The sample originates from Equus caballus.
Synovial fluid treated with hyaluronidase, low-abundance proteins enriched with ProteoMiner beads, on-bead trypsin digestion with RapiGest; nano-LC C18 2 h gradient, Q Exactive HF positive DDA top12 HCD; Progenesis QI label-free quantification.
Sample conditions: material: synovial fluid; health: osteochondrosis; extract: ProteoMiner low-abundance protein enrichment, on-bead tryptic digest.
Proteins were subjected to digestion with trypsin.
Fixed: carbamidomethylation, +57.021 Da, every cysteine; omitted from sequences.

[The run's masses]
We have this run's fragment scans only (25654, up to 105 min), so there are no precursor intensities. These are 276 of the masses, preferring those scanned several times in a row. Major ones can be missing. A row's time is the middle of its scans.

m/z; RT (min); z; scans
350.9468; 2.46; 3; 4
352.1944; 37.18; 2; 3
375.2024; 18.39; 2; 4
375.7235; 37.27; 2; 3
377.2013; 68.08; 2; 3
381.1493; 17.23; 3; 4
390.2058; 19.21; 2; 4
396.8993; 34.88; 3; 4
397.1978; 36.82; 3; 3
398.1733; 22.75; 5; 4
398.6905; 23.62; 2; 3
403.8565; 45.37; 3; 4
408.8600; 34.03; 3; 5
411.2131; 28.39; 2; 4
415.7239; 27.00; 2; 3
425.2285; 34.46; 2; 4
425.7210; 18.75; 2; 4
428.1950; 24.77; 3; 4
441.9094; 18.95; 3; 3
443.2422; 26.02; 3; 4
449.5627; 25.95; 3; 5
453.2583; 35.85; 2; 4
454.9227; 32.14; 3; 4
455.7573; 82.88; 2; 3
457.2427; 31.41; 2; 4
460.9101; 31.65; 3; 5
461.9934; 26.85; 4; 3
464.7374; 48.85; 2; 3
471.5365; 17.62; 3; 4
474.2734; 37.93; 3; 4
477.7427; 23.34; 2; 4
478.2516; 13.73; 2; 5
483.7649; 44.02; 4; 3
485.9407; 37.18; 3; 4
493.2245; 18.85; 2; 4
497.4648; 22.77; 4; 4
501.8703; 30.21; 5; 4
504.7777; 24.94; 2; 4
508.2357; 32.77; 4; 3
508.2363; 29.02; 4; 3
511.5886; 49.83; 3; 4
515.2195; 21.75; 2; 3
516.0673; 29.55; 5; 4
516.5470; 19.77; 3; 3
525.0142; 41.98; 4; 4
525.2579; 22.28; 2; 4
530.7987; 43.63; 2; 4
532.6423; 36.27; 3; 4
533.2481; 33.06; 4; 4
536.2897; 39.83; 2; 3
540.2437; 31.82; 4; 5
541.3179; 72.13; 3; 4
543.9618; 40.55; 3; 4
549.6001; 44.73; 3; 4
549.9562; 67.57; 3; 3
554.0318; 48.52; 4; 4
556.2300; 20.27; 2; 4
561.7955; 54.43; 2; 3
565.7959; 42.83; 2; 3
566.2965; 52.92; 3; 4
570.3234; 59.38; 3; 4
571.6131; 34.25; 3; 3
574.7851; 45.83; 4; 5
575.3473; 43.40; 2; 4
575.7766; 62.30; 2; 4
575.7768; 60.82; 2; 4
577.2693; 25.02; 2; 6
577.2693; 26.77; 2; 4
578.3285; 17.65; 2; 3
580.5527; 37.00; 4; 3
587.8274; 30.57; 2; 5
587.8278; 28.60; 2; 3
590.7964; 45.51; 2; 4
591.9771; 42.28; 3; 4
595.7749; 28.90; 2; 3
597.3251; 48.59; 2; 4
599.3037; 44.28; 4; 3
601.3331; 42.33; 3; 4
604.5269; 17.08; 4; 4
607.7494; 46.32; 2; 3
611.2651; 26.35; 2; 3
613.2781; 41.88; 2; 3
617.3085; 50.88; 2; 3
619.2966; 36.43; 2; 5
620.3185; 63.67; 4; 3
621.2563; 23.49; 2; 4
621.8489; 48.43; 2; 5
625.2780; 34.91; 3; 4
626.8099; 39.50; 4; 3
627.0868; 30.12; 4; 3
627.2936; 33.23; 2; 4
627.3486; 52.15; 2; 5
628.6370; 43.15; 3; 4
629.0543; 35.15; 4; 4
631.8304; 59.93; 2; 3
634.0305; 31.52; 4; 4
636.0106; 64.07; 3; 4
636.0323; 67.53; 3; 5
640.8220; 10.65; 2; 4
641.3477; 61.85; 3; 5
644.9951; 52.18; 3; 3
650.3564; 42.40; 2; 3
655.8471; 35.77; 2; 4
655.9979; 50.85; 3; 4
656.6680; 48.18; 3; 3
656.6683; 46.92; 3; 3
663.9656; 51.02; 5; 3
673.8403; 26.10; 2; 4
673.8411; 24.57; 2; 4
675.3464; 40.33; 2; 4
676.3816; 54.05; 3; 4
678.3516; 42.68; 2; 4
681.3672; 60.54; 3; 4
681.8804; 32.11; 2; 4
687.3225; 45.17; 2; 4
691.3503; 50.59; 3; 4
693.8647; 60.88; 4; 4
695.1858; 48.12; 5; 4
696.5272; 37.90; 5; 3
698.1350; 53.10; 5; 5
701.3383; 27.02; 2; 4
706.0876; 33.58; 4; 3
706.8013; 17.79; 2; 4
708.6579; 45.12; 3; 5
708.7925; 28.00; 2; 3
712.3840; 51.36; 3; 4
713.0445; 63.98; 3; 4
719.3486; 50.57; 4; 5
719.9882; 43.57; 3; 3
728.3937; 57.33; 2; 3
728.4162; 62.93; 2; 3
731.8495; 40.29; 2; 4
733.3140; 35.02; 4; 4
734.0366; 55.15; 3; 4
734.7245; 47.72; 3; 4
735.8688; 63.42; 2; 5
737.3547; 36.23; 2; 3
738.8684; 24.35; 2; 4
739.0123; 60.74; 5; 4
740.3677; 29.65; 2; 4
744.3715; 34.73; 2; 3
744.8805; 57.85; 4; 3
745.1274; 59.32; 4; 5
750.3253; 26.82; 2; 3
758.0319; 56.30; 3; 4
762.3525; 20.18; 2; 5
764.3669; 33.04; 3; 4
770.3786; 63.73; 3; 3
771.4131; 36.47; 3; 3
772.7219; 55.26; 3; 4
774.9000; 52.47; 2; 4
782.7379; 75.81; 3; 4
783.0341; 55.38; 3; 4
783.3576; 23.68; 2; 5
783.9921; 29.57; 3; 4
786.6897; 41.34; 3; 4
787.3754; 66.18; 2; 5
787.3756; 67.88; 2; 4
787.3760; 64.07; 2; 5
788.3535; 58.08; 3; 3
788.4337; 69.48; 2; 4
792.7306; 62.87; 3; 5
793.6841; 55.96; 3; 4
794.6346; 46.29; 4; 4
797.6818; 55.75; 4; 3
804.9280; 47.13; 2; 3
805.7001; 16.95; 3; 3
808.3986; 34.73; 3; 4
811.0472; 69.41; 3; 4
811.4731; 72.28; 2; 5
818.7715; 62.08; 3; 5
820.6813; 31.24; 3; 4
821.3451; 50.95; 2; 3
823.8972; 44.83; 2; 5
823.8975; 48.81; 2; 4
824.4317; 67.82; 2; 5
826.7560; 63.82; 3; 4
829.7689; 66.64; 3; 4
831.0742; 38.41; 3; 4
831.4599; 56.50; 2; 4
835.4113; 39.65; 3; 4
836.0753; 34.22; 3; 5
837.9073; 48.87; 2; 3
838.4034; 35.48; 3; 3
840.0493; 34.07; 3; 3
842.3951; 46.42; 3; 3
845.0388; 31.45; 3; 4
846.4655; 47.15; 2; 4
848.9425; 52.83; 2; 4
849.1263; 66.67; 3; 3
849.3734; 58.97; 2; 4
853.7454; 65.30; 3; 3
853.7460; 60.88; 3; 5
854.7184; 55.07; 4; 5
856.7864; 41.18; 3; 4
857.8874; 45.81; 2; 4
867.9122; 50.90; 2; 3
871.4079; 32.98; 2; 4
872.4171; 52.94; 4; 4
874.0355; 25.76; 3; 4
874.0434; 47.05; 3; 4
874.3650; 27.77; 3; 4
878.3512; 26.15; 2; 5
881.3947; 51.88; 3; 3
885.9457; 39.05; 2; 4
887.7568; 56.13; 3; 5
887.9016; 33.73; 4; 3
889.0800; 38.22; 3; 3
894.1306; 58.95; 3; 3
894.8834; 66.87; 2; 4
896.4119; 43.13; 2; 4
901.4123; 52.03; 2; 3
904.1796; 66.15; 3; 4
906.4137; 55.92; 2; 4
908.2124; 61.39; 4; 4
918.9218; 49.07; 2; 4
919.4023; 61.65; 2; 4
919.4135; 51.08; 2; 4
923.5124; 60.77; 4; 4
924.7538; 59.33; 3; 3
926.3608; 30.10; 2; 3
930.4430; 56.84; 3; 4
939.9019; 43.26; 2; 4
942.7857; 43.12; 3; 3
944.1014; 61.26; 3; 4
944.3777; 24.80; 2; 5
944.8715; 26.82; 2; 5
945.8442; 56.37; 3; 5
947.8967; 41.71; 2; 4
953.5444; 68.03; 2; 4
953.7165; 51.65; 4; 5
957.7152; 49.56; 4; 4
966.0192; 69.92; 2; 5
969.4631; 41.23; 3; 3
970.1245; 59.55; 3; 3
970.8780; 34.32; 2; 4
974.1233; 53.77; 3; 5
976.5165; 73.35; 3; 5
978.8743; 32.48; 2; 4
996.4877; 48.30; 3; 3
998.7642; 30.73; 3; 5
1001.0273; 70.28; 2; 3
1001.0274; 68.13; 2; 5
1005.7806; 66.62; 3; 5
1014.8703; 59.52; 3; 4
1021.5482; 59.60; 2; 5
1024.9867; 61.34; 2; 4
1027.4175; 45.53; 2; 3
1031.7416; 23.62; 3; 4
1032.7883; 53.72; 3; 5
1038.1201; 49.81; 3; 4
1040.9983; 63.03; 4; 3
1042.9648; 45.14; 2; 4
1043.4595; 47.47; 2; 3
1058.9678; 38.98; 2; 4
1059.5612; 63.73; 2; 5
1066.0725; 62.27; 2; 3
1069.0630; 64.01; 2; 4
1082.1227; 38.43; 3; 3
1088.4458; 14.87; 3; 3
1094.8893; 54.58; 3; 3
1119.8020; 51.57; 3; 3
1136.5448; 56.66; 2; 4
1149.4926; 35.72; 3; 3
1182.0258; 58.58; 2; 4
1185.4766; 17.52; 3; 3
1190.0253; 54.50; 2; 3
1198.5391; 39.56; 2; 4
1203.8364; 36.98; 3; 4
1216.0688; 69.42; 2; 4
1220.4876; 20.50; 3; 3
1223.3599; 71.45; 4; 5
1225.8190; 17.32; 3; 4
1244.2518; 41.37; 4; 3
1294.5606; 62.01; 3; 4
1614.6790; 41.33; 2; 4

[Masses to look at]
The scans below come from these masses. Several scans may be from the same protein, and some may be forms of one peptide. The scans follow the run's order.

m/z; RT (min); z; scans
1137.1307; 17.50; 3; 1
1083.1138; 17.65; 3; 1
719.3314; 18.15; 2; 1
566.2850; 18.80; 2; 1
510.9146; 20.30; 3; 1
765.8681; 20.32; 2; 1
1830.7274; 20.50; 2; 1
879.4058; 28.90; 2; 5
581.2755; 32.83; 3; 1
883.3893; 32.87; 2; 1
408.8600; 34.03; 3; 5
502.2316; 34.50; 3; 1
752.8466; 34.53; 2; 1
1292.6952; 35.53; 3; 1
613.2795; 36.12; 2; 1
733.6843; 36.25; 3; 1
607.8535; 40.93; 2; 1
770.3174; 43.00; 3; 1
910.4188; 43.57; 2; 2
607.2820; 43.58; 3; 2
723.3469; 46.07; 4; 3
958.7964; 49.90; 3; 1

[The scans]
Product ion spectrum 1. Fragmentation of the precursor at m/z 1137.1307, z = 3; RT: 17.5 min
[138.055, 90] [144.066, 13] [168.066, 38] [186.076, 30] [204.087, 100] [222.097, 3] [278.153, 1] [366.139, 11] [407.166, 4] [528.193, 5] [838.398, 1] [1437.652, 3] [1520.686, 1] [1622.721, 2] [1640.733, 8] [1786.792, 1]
Best hit: none found

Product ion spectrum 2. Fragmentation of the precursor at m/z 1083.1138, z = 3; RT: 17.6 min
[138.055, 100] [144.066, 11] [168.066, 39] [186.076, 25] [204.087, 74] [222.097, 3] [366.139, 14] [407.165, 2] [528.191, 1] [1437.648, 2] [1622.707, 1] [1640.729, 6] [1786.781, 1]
Best hit: none found

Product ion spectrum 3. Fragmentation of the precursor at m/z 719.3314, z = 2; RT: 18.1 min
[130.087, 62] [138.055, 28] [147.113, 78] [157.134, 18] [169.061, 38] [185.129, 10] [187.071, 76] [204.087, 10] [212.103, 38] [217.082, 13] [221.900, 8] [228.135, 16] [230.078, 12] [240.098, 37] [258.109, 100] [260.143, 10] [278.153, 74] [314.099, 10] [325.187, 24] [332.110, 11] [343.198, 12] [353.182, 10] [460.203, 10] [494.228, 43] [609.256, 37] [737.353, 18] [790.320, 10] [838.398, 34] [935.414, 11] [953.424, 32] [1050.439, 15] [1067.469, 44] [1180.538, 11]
Best hit: EGALNDTKDSEMK (high)
From: Clusterin (CLU, Q29482)
What each peak is: y1 at 147.113, y2 at 278.153, y4 at 494.228, y5 at 609.256, y6 at 737.353, y7 at 838.398, y8 at 953.424, y9 at 1067.469, b2 at 187.071, b3 at 258.109, y1-NH3 at 130.087, y2-H2O at 260.143, y8-H2O at 935.414, y9-NH3 at 1050.439, b2-H2O at 169.061, b3-H2O at 240.098, b4-H2O at 353.182, internal AL-CO at 157.134, internal AL at 185.129, internal DT at 217.082, internal LN at 228.135, internal ND at 230.078, internal DSE-H2O at 314.099, internal DSE at 332.110, internal DTKD at 460.203

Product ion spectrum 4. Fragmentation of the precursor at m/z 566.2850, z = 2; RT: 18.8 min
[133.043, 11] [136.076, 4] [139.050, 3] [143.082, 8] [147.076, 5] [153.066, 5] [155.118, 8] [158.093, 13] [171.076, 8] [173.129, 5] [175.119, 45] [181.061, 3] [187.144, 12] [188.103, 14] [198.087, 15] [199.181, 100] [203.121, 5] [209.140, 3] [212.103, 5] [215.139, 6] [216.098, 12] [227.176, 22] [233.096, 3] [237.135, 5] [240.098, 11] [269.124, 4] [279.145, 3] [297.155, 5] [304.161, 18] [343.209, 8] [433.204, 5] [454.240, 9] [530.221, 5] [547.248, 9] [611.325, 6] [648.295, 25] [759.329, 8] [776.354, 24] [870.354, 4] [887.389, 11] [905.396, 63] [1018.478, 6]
Best hit: LIEQTNEER (high)
From: Clusterin (CLU, Q29482)
What each peak is: y1 at 175.119, y2 at 304.161, y3 at 433.204, y4 at 547.248, y5 at 648.295, y6 at 776.354, y7 at 905.396, y8 at 1018.478, b2 at 227.176, y1-NH3 at 158.093, y4-NH3 at 530.221, y6-NH3 at 759.329, y7-H2O at 887.389, a2 at 199.181, internal TN-CO at 188.103, internal TN-H2O at 198.087, internal TN at 216.098

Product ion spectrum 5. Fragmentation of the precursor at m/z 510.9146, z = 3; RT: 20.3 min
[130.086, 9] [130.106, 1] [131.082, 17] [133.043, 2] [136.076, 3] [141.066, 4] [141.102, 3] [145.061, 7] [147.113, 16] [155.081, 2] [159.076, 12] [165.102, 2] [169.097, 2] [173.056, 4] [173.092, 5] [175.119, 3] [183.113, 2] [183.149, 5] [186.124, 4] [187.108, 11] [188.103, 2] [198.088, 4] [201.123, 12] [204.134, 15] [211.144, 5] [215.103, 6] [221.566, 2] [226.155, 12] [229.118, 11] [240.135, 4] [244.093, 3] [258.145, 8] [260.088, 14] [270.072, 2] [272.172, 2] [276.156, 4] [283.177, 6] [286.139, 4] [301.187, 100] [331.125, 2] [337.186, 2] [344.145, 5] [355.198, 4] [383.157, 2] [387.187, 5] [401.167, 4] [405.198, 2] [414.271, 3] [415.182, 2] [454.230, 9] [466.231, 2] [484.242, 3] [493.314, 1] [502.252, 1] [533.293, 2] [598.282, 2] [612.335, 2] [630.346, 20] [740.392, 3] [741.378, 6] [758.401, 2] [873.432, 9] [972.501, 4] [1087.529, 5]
Best hit: ASGDLDVDQPKEEK (high)
From: Latent-transforming growth factor beta-binding protein 1 (LTBP1, F6W6E8)
What each peak is: y1 at 147.113, y2 at 276.156, y3 at 405.198, y4 at 533.293, y5 at 630.346, y6 at 758.401, y7 at 873.432, y8 at 972.501, y9 at 1087.529, b2 at 159.076, b4 at 331.125, y1-NH3 at 130.086, y2-H2O at 258.145, y3-H2O at 387.187, y5-H2O at 612.335, y6-H2O at 740.392, y6-NH3 at 741.378, b2-H2O at 141.066, b3-H2O at 198.088, a2 at 131.082, a3 at 188.103, internal SGD at 260.088, internal GDL at 286.139, internal PKE-H2O at 337.186, internal DLD at 344.145, internal PKE at 355.198, internal GDLD at 401.167, internal PKEE at 484.242

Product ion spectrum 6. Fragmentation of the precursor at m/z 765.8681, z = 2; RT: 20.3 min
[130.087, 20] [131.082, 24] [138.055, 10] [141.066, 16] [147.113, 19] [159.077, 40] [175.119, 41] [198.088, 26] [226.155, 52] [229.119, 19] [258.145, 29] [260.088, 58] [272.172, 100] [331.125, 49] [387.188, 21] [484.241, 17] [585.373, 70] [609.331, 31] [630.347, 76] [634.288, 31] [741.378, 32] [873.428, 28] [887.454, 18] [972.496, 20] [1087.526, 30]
The same neutral mass as scan 5, in a different charge state and at about the same time. Shared peaks include that scan's b2, b4, y1, y5, y7, y8 and y9.
Best hit: ASGDLDVDQPKEEK (high)
From: Latent-transforming growth factor beta-binding protein 1 (LTBP1, F6W6E8)
What each peak is: y1 at 147.113, y5 at 630.347, y7 at 873.428, y8 at 972.496, y9 at 1087.526, b2 at 159.077, b4 at 331.125, y1-NH3 at 130.087, y2-H2O at 258.145, y3-H2O at 387.188, y6-NH3 at 741.378, b2-H2O at 141.066, b3-H2O at 198.088, a2 at 131.082, internal PK at 226.155, internal DL at 229.119, internal SGD at 260.088, internal PKEE at 484.241

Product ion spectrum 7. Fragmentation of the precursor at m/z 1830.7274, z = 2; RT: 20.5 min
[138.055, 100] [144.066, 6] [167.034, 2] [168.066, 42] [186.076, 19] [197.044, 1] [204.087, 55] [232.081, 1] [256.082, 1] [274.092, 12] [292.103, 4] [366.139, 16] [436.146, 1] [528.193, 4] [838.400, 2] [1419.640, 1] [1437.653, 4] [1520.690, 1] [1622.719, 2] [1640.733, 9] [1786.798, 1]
Best hit: no confident match

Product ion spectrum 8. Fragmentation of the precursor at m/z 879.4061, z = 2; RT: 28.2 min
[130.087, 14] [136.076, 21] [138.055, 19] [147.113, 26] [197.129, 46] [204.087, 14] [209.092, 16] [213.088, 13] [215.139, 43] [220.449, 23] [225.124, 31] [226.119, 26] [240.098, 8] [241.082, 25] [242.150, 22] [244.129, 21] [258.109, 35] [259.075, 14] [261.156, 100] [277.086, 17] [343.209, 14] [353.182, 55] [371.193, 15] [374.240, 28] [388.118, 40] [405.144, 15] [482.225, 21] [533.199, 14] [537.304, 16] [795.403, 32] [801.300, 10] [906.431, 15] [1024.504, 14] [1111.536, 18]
Best hit: ELQEM[+15.9949]STQGSNYINK (fairly high)
From: Clusterin (CLU, Q29482)
What each peak is: y1 at 147.113, y2 at 261.156, y3 at 374.240, y4 at 537.304, y7 at 795.403, y9 at 1024.504, y10 at 1111.536, b3 at 371.193, y1-NH3 at 130.087, y2-NH3 at 244.129, y8-NH3 at 906.431, b2-H2O at 225.124, b3-H2O at 353.182, b4-H2O at 482.225, a2 at 215.139, internal QE-H2O at 240.098, internal LQ at 242.150, internal QE at 258.109, internal EM[+15.9949]-H2O at 259.075, internal EM[+15.9949] at 277.086, internal QEM[+15.9949] at 405.144, immonium Y at 136.076

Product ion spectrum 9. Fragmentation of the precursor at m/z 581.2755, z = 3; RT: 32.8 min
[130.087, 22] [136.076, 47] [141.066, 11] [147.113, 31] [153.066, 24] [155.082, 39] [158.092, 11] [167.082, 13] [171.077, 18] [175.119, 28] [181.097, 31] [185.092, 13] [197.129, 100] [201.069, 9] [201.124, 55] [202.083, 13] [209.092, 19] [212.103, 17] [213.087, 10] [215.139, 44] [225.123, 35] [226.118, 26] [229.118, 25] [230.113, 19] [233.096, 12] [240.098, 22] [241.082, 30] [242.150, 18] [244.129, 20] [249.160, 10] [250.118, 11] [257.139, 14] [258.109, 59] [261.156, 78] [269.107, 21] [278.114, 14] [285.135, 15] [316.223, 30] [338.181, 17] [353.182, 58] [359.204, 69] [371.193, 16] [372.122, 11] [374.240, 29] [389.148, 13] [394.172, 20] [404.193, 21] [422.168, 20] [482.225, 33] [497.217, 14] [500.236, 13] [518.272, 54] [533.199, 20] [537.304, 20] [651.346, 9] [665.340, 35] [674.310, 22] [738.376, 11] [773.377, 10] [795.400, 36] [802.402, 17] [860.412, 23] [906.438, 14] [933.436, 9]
Compared with scan 8, this peptide measures about 15.99 Da lighter. The peaks in common include scan 8's b3, y1, y2, y3, y4 and y7.
Best hit: ELQEMSTQGSNYINK (fairly high)
From: Clusterin (CLU, Q29482)
What each peak is: y1 at 147.113, y2 at 261.156, y3 at 374.240, y4 at 537.304, y5 at 651.346, y6 at 738.376, y7 at 795.400, b3 at 371.193, b4 at 500.236, y1-NH3 at 130.087, y2-NH3 at 244.129, y8-NH3 at 906.438, b2-H2O at 225.123, b3-H2O at 353.182, b4-H2O at 482.225, a2 at 215.139, internal QEM at 389.148, internal GSNY at 422.168, immonium Y at 136.076

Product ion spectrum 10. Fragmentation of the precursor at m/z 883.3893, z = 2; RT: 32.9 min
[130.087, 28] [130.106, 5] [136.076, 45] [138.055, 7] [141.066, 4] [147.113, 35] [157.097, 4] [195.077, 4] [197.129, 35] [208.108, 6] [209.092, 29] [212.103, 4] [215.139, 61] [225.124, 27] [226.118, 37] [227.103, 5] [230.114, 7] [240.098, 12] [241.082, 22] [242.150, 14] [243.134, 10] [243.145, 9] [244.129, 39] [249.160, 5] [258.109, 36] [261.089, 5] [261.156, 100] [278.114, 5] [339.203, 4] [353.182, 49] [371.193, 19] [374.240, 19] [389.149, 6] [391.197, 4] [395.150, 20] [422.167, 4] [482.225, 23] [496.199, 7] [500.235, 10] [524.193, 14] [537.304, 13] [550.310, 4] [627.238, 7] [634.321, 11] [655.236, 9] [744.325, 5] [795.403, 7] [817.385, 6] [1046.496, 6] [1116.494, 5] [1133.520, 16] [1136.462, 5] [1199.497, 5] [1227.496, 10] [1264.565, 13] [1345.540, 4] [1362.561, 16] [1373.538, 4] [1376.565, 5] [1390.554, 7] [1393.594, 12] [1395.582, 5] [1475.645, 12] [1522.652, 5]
Compared with scan 9, the neutral mass is about 23.96 Da heavier. The peaks in common include scan 9's b3, y1, y2, y3, y4 and y7. Moved by the same mass: scan 9's b4 to 524.193.
Best hit: ELQEMSTQGSNYINK with an aluminium ion in place of three protons (+23.958 Da); the site is not settled (fairly high)
From: Clusterin (CLU, Q29482)
What each peak is: y1 at 147.113, y2 at 261.156, y3 at 374.240, y4 at 537.304, y7 at 795.403, y12 at 1395.582, b2 at 243.134, b3 at 371.193, b4 at 524.193, b5 at 655.236, y1-NH3 at 130.087, y2-H2O at 243.145, y2-NH3 at 244.129, y5-NH3 at 634.321, b2-H2O at 225.124, b3-H2O at 353.182, a2 at 215.139, a4 at 496.199, a5 at 627.238, internal TQ-H2O at 212.103, internal TQ at 230.114, internal LQ at 242.150, internal NY at 278.114, internal NYI at 391.197, internal LQE[+23.9581] at 395.150, internal GSNY at 422.167, immonium Y at 136.076

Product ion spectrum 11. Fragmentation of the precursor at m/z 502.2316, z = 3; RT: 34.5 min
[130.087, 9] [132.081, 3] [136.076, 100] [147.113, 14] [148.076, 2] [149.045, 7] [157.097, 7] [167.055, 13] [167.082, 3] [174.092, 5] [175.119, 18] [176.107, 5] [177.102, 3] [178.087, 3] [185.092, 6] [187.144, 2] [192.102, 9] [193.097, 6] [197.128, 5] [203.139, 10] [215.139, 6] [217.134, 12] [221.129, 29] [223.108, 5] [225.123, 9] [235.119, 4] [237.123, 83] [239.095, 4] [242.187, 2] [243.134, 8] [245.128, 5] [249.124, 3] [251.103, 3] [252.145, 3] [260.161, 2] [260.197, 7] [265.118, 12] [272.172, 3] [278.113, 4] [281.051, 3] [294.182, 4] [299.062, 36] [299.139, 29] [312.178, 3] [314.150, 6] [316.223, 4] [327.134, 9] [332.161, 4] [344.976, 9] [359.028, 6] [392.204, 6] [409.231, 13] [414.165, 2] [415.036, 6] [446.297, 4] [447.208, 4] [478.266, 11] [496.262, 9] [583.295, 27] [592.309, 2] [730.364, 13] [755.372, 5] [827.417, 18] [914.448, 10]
Best hit: TYYYSPFSSPHR (high)
From: Clusterin (CLU, Q29482)
What each peak is: y1 at 175.119, y2 at 312.178, y3 at 409.231, y4 at 496.262, y5 at 583.295, y6 at 730.364, y7 at 827.417, y8 at 914.448, b2 at 265.118, y3-NH3 at 392.204, a2 at 237.123, internal SP-CO at 157.097, internal SP-H2O at 167.082, internal SP at 185.092, internal PF-CO at 217.134, internal YS-CO at 223.108, internal PH at 235.119, internal PF at 245.128, internal YS at 251.103, internal YY-CO at 299.139, internal SPF-H2O at 314.150, internal YY at 327.134, internal SPF at 332.161, internal YYS at 414.165, immonium Y at 136.076

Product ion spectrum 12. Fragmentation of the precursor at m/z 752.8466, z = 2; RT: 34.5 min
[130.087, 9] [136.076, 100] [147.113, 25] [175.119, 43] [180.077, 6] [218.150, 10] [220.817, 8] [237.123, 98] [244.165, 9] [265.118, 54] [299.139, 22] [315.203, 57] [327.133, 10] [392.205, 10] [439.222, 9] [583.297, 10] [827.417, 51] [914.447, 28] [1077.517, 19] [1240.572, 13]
Same neutral mass as scan 11, at another charge and at about the same time. Recurring here: that scan's b2, y1, y5, y7 and y8.
Best hit: TYYYSPFSSPHR (high)
From: Clusterin (CLU, Q29482)
What each peak is: y1 at 175.119, y5 at 583.297, y7 at 827.417, y8 at 914.447, y9 at 1077.517, y10 at 1240.572, b2 at 265.118, y3-NH3 at 392.205, a2 at 237.123, internal YY-CO at 299.139, internal YY at 327.133, immonium Y at 136.076

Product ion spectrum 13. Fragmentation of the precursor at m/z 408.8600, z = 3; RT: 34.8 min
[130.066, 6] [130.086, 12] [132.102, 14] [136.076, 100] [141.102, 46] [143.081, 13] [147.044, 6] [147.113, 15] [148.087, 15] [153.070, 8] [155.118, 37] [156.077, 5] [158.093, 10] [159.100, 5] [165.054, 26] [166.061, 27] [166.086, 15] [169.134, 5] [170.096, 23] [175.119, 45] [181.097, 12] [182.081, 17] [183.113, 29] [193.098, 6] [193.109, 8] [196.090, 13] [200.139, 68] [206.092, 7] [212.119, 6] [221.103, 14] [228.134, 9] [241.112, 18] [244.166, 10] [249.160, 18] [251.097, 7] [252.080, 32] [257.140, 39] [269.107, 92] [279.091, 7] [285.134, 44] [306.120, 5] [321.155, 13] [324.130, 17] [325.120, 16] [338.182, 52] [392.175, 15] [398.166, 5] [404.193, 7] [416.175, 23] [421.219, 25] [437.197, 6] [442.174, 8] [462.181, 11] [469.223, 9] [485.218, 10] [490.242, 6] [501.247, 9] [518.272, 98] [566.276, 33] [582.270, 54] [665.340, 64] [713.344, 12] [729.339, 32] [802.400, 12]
Best hit: NIMHFPM[+15.9949]YR (low); or NIM[+15.9949]HFPMYR (low)
From: Clusterin (CLU, Q29482)
What each peak is, taking the likeliest candidate: y1 at 175.119, y2 at 338.182, y3 at 485.218, y4 at 582.270, y5 at 729.339, b2 at 228.134, y1-NH3 at 158.093, y2-NH3 at 321.155, y3-CH4SO at 421.219, y4-CH4SO at 518.272, y5-CH4SO at 665.340, y6-CH4SO at 802.400, a2 at 200.139, internal MHF at 416.175, immonium Y at 136.076

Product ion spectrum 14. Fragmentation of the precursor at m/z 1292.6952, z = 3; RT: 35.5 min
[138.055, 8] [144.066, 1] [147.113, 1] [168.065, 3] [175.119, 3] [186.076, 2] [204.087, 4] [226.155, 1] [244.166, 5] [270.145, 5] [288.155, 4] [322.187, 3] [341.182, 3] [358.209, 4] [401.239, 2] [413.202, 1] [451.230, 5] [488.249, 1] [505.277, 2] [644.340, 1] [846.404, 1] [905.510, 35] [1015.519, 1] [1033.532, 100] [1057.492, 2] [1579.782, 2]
Best hit: QRSVRPGLSPYRALLDSLQLGPDALTVHLMN[+0.9840]EVTK (very low); or QRSVRPGLSPYRALLDSLQ[+0.9840]LGPDALTVHLMNEVTK (very low); or QRSVRPGLSPYRALLDSLQLGPDALTVHLMNEVTK picked at isotope +1 (very low)
From: Neutral alpha-glucosidase AB (GANAB, F7C4H8), if the peptide is right
What each peak is, taking the likeliest candidate: y1 at 147.113, b16 2+ at 905.510

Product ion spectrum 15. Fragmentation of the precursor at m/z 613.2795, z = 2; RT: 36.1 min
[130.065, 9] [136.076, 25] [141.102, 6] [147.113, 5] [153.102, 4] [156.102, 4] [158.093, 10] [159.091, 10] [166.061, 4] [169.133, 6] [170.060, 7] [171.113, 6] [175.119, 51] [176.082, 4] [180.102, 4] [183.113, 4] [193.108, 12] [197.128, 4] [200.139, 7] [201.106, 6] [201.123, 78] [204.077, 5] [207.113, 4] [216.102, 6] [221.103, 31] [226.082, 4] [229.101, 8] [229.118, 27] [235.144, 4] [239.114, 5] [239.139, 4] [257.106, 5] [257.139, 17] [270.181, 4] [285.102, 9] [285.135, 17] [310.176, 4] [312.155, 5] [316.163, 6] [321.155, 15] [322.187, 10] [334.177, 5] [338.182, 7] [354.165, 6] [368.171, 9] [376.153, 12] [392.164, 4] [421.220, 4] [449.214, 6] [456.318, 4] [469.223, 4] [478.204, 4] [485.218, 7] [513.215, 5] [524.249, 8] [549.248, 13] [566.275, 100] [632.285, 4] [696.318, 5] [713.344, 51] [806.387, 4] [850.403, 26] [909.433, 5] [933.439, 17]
Best hit: N[+0.9840]IM[+15.9949]HFPMYR (high)
From: Clusterin (CLU, Q29482)
What each peak is: y1 at 175.119, y2 at 338.182, y3 at 469.223, y4 at 566.275, y5 at 713.344, y6 at 850.403, b2 at 229.118, b3 at 376.153, b4 at 513.215, b4 2+ at 257.106, y1-NH3 at 158.093, y2-NH3 at 321.155, y4-NH3 at 549.248, y5-NH3 at 696.318, y7-CH4SO at 933.439, b3-CH4SO at 312.155, b4-CH4SO at 449.214, a2 at 201.123, a4 at 485.218, internal PM-CO at 201.106, internal PM at 229.101, internal HF-CO at 257.139, internal M[+15.9949]H at 285.102, internal HF at 285.135, internal PMY at 392.164, immonium Y at 136.076

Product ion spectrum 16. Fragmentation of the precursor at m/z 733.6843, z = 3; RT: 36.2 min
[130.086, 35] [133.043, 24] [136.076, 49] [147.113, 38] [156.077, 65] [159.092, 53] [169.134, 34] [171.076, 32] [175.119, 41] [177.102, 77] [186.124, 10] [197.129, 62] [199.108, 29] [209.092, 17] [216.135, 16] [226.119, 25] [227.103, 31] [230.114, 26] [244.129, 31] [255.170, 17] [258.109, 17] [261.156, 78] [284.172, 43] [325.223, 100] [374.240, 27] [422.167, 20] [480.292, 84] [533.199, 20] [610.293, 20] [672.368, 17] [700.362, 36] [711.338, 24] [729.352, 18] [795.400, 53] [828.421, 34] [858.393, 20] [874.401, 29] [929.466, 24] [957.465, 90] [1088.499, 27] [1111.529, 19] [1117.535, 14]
Compared with scan 9, the neutral mass is about 457.23 Da heavier. The peaks in common include scan 9's y1, y2, y3 and y7. Shifted by that mass: that scan's b3 to 828.421 (b7 here), b4 to 957.465 (b8 here).
Best hit: VSDRELQEMSTQGSNYINK (fairly high)
From: Clusterin (CLU, Q29482)
What each peak is: y1 at 147.113, y2 at 261.156, y3 at 374.240, y7 at 795.400, y10 at 1111.529, b6 at 700.362, b7 at 828.421, b8 at 957.465, b9 at 1088.499, y1-NH3 at 130.086, y2-NH3 at 244.129, a6 at 672.368, a8 at 929.466, internal GSNY at 422.167, immonium Y at 136.076

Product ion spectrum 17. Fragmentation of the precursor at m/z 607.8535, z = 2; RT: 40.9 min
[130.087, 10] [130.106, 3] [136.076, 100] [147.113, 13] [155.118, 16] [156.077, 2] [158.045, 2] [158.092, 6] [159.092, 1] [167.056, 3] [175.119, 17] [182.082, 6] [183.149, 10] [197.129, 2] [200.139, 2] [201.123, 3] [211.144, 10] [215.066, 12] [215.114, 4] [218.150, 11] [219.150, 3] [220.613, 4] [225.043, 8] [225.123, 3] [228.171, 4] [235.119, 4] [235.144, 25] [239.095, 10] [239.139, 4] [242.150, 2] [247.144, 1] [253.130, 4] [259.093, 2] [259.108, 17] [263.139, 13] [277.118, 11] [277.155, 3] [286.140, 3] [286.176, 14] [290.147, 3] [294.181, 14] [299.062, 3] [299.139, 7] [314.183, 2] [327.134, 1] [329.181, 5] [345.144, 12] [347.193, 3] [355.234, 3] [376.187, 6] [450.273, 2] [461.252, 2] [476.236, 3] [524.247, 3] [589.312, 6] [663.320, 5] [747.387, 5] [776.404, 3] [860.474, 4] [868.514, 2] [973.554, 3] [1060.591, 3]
Best hit: [+26.0157]-KSLLGTLEEAK (fairly high)
From: Clusterin (CLU, Q29482)
What each peak is: y1 at 147.113, y2 at 218.150, y3 at 347.193, y4 at 476.236, y7 at 747.387, y8 at 860.474, y9 at 973.554, y10 at 1060.591, b1 at 155.118, b2 at 242.150, b3 at 355.234, b8 at 868.514, y1-NH3 at 130.087, y2-H2O at 200.139, y2-NH3 at 201.123, y3-H2O at 329.181, b2-NH3 at 225.123

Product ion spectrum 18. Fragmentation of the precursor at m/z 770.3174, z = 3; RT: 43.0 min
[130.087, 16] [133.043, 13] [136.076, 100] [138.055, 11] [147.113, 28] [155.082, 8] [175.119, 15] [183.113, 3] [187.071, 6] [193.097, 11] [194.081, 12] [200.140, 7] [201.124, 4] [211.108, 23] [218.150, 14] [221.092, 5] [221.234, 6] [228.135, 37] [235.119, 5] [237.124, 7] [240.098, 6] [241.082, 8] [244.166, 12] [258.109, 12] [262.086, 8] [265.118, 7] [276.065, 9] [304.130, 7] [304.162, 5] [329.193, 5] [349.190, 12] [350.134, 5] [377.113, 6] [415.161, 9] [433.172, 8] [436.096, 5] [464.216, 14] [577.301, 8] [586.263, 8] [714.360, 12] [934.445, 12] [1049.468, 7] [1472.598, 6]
Best hit: VQEGYTCDCFDGYHLDMAK (high)
From: Latent-transforming growth factor beta-binding protein 1 (LTBP1, F6W6E8)
What each peak is: y1 at 147.113, y2 at 218.150, y3 at 349.190, y4 at 464.216, y5 at 577.301, y6 at 714.360, y8 at 934.445, y9 at 1049.468, b2 at 228.135, y1-NH3 at 130.087, y2-NH3 at 201.124, b2-NH3 at 211.108, a2 at 200.140, internal EG at 187.071, internal GY-CO at 193.097, internal GY at 221.092, internal YT-CO at 237.124, internal QE-H2O at 240.098, internal QE at 258.109, internal TC at 262.086, internal YT at 265.118, internal CD at 276.065, internal EGY at 350.134, internal TCD at 377.113, internal CDC at 436.096, immonium C(cam) at 133.043, immonium Y at 136.076

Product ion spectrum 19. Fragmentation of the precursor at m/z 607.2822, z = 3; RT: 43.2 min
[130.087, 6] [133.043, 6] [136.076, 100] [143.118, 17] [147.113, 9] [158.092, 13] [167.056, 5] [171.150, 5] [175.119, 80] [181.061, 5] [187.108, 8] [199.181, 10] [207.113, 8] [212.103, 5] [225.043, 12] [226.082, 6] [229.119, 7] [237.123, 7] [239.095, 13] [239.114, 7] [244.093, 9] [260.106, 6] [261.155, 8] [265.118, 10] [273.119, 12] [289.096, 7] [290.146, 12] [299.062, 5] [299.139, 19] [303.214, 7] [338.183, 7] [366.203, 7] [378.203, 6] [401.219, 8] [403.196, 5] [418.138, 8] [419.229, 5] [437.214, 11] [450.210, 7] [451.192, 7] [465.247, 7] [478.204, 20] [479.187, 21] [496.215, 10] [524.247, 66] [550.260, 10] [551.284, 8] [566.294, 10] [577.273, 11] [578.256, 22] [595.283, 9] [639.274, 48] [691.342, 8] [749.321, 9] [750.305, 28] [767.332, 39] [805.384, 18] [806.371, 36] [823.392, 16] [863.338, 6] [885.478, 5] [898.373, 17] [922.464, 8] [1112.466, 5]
Best hit: QQ[+0.9840]THVLDVMQDSFDR (fairly high)
From: Clusterin (CLU, Q29482)
What each peak is: y1 at 175.119, y2 at 290.146, y3 at 437.214, y4 at 524.247, y5 at 639.274, y6 at 767.332, y7 at 898.373, y9 at 1112.466, b4 at 496.215, b5 at 595.283, b7 at 823.392, b8 at 922.464, y1-NH3 at 158.092, y2-NH3 at 273.119, y6-H2O at 749.321, y6-NH3 at 750.305, b4-H2O at 478.204, b4-NH3 at 479.187, b5-H2O at 577.273, b5-NH3 at 578.256, b6-NH3 at 691.342, b7-H2O at 805.384, b7-NH3 at 806.371, b7-H2O 2+ at 403.196, internal LD at 229.119, internal TH at 239.114, internal QD at 244.093, internal MQ at 260.106, internal THV at 338.183, internal HVLD at 465.247

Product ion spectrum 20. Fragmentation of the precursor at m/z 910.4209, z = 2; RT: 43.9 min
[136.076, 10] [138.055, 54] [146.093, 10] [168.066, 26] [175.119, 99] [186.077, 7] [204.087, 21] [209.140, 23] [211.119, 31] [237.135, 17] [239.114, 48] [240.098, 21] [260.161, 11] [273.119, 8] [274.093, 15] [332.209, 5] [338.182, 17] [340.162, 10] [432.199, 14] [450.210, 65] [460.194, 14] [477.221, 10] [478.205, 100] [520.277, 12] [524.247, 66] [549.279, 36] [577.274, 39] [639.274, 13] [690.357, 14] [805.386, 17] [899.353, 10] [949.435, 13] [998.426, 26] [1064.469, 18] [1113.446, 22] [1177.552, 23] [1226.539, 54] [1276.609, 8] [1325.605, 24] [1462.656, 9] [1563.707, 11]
The same neutral mass as scan 19, at another charge. A modification may sit on another residue here, which would move the fragments between the two sites. Recurring here: scan 19's y1, y4 and y5.
Best hit: QQTHVLDVMQ[+0.9840]DSFDR (fairly high)
From: Clusterin (CLU, Q29482)
What each peak is: y1 at 175.119, y4 at 524.247, y5 at 639.274, y7 at 899.353, y8 at 998.426, y9 at 1113.446, y10 at 1226.539, y11 at 1325.605, y12 at 1462.656, y13 at 1563.707, y2-NH3 at 273.119, b2-H2O at 239.114, b2-NH3 at 240.098, b3-H2O at 340.162, b4-H2O at 477.221, b4-NH3 at 478.205, b5-NH3 at 577.274, b6-NH3 at 690.357, b7-NH3 at 805.386, internal HV-CO at 209.140, internal HV at 237.135, internal THV at 338.182

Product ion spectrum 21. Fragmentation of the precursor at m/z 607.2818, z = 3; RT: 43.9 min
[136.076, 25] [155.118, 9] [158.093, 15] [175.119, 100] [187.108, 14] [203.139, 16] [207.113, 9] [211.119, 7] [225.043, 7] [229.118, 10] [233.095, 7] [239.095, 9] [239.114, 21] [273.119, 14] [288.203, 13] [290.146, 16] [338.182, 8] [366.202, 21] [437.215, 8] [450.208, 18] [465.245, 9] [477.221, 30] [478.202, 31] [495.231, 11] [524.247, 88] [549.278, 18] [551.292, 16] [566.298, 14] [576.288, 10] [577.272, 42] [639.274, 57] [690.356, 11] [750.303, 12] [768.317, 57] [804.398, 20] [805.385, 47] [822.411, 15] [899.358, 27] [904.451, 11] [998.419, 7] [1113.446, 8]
Same precursor as scan 19. A modification may sit on another residue here, which would move the fragments between the two sites. Shared peaks include scan 19's y1, y2, y3, y4 and y5.
Best hit: QQTHVLDVMQ[+0.9840]DSFDR (high)
From: Clusterin (CLU, Q29482)
What each peak is: y1 at 175.119, y2 at 290.146, y3 at 437.215, y4 at 524.247, y5 at 639.274, y6 at 768.317, y7 at 899.358, y8 at 998.419, y9 at 1113.446, b4 at 495.231, b7 at 822.411, y1-NH3 at 158.093, y2-NH3 at 273.119, y6-H2O at 750.303, b2-H2O at 239.114, b4-H2O at 477.221, b4-NH3 at 478.202, b5-H2O at 576.288, b5-NH3 at 577.272, b6-NH3 at 690.356, b7-H2O at 804.398, b7-NH3 at 805.385, b8-NH3 at 904.451, internal LD at 229.118, internal THV at 338.182, internal HVLD at 465.245

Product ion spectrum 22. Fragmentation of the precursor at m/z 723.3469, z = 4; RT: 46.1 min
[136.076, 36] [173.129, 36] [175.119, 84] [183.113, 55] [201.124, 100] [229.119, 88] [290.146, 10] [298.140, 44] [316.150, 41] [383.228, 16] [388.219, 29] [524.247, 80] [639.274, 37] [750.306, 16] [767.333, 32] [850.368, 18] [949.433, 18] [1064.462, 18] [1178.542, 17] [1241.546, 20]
Compared with scan 20, the neutral mass is about 1070.53 Da heavier. Shared peaks include that scan's y1, y4 and y5.
Best hit: IDSLLENDRQQTHVLDVM[+15.9949]QDSFDR (fairly high)
From: Clusterin (CLU, Q29482)
What each peak is: y1 at 175.119, y2 at 290.146, y4 at 524.247, y5 at 639.274, y6 at 767.333, y10 at 1241.546, b2 at 229.119, b3 at 316.150, y6-NH3 at 750.306, y7-CH4SO at 850.368, y8-CH4SO at 949.433, y9-CH4SO at 1064.462, b3-H2O at 298.140, a2 at 201.124

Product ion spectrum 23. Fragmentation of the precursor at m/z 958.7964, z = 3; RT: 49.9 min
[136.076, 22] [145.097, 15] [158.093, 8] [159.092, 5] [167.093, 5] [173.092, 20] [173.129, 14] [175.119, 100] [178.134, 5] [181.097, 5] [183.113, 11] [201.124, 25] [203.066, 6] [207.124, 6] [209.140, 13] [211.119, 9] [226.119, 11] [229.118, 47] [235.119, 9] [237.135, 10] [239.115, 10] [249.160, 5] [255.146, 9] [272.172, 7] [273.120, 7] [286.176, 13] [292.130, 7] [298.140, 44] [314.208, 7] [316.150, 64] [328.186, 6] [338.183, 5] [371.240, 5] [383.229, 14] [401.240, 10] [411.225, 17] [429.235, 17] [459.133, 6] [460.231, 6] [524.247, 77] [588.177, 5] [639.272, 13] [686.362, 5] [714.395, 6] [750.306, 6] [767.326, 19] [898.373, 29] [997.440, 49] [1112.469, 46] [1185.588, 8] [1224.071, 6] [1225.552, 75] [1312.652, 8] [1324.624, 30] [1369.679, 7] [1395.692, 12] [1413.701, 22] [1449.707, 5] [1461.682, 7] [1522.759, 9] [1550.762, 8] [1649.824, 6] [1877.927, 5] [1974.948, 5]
Compared with scan 22, this peptide measures about 15.99 Da lighter. Recurring here: that scan's b2, b3, y1, y4, y5 and y6. Moved by the same mass: scan 22's y10 to 1225.552.
Best hit: IDSLLENDRQQTHVLDVMQDSFDR (high)
From: Clusterin (CLU, Q29482)
What each peak is: y1 at 175.119, y4 at 524.247, y5 at 639.272, y6 at 767.326, y7 at 898.373, y8 at 997.440, y9 at 1112.469, y10 at 1225.552, y11 at 1324.624, y12 at 1461.682, y16 at 1974.948, b2 at 229.118, b3 at 316.150, b4 at 429.235, b11 at 1312.652, b12 at 1413.701, b13 at 1550.762, b14 at 1649.824, b16 at 1877.927, y1-NH3 at 158.093, y2-NH3 at 273.120, y6-NH3 at 750.306, b3-H2O at 298.140, b4-H2O at 411.225, b12-H2O at 1395.692, a2 at 201.124, a4 at 401.240, a13 at 1522.759, internal DS at 203.066, internal HV-CO at 209.140, internal TH-CO at 211.119, internal HV at 237.135, internal TH at 239.115, internal SLL at 314.208, internal VLD at 328.186, internal THV at 338.183

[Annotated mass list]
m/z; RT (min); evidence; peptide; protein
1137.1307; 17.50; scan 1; not assigned; -
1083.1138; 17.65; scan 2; not assigned; -
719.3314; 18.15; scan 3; EGALNDTKDSEMK; CLU
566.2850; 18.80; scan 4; LIEQTNEER; CLU
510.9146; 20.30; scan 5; ASGDLDVDQPKEEK; LTBP1
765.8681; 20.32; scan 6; ASGDLDVDQPKEEK; LTBP1
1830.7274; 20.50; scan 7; not assigned; -
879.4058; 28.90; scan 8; ELQEM[+15.9949]STQGSNYINK; CLU
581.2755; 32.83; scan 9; ELQEMSTQGSNYINK; CLU
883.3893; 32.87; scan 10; ELQEMSTQGSNYINK + an aluminium ion in place of three protons (+23.958 Da) (site open); CLU
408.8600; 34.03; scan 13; NIMHFPM[+15.9949]YR (site uncertain); CLU
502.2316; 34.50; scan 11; TYYYSPFSSPHR; CLU
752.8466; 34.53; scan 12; TYYYSPFSSPHR; CLU
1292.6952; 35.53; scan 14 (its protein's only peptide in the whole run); QRSVRPGLSPYRALLDSLQLGPDALTVHLMN[+0.9840]EVTK (only a guess); GANAB, if the peptide is right (rests on one peptide)
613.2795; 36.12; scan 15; N[+0.9840]IM[+15.9949]HFPMYR; CLU
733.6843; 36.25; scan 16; VSDRELQEMSTQGSNYINK; CLU
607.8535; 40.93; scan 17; [+26.0157]-KSLLGTLEEAK; CLU
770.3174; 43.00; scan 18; VQEGYTCDCFDGYHLDMAK; LTBP1
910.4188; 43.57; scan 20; QQTHVLDVMQ[+0.9840]DSFDR; CLU
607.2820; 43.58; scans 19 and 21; QQTHVLDVMQ[+0.9840]DSFDR; CLU
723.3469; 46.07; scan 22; IDSLLENDRQQTHVLDVM[+15.9949]QDSFDR; CLU
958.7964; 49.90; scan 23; IDSLLENDRQQTHVLDVMQDSFDR; CLU

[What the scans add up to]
- Scans 3, 4, 8, 9, 10, 11, 12, 13, 15, 16, 17, 19, 20, 21, 22 and 23: 9 peptides of Clusterin (CLU, Q29482). These scans cover residues 25-43, 58-77, 81-93, 158-181, 202-213 and 228-236 of its 449 residues.
- Scans 5, 6 and 18: 2 peptides of Latent-transforming growth factor beta-binding protein 1 (LTBP1, F6W6E8). These scans cover residues 1327-1340 and 1633-1651 of its 1715 residues.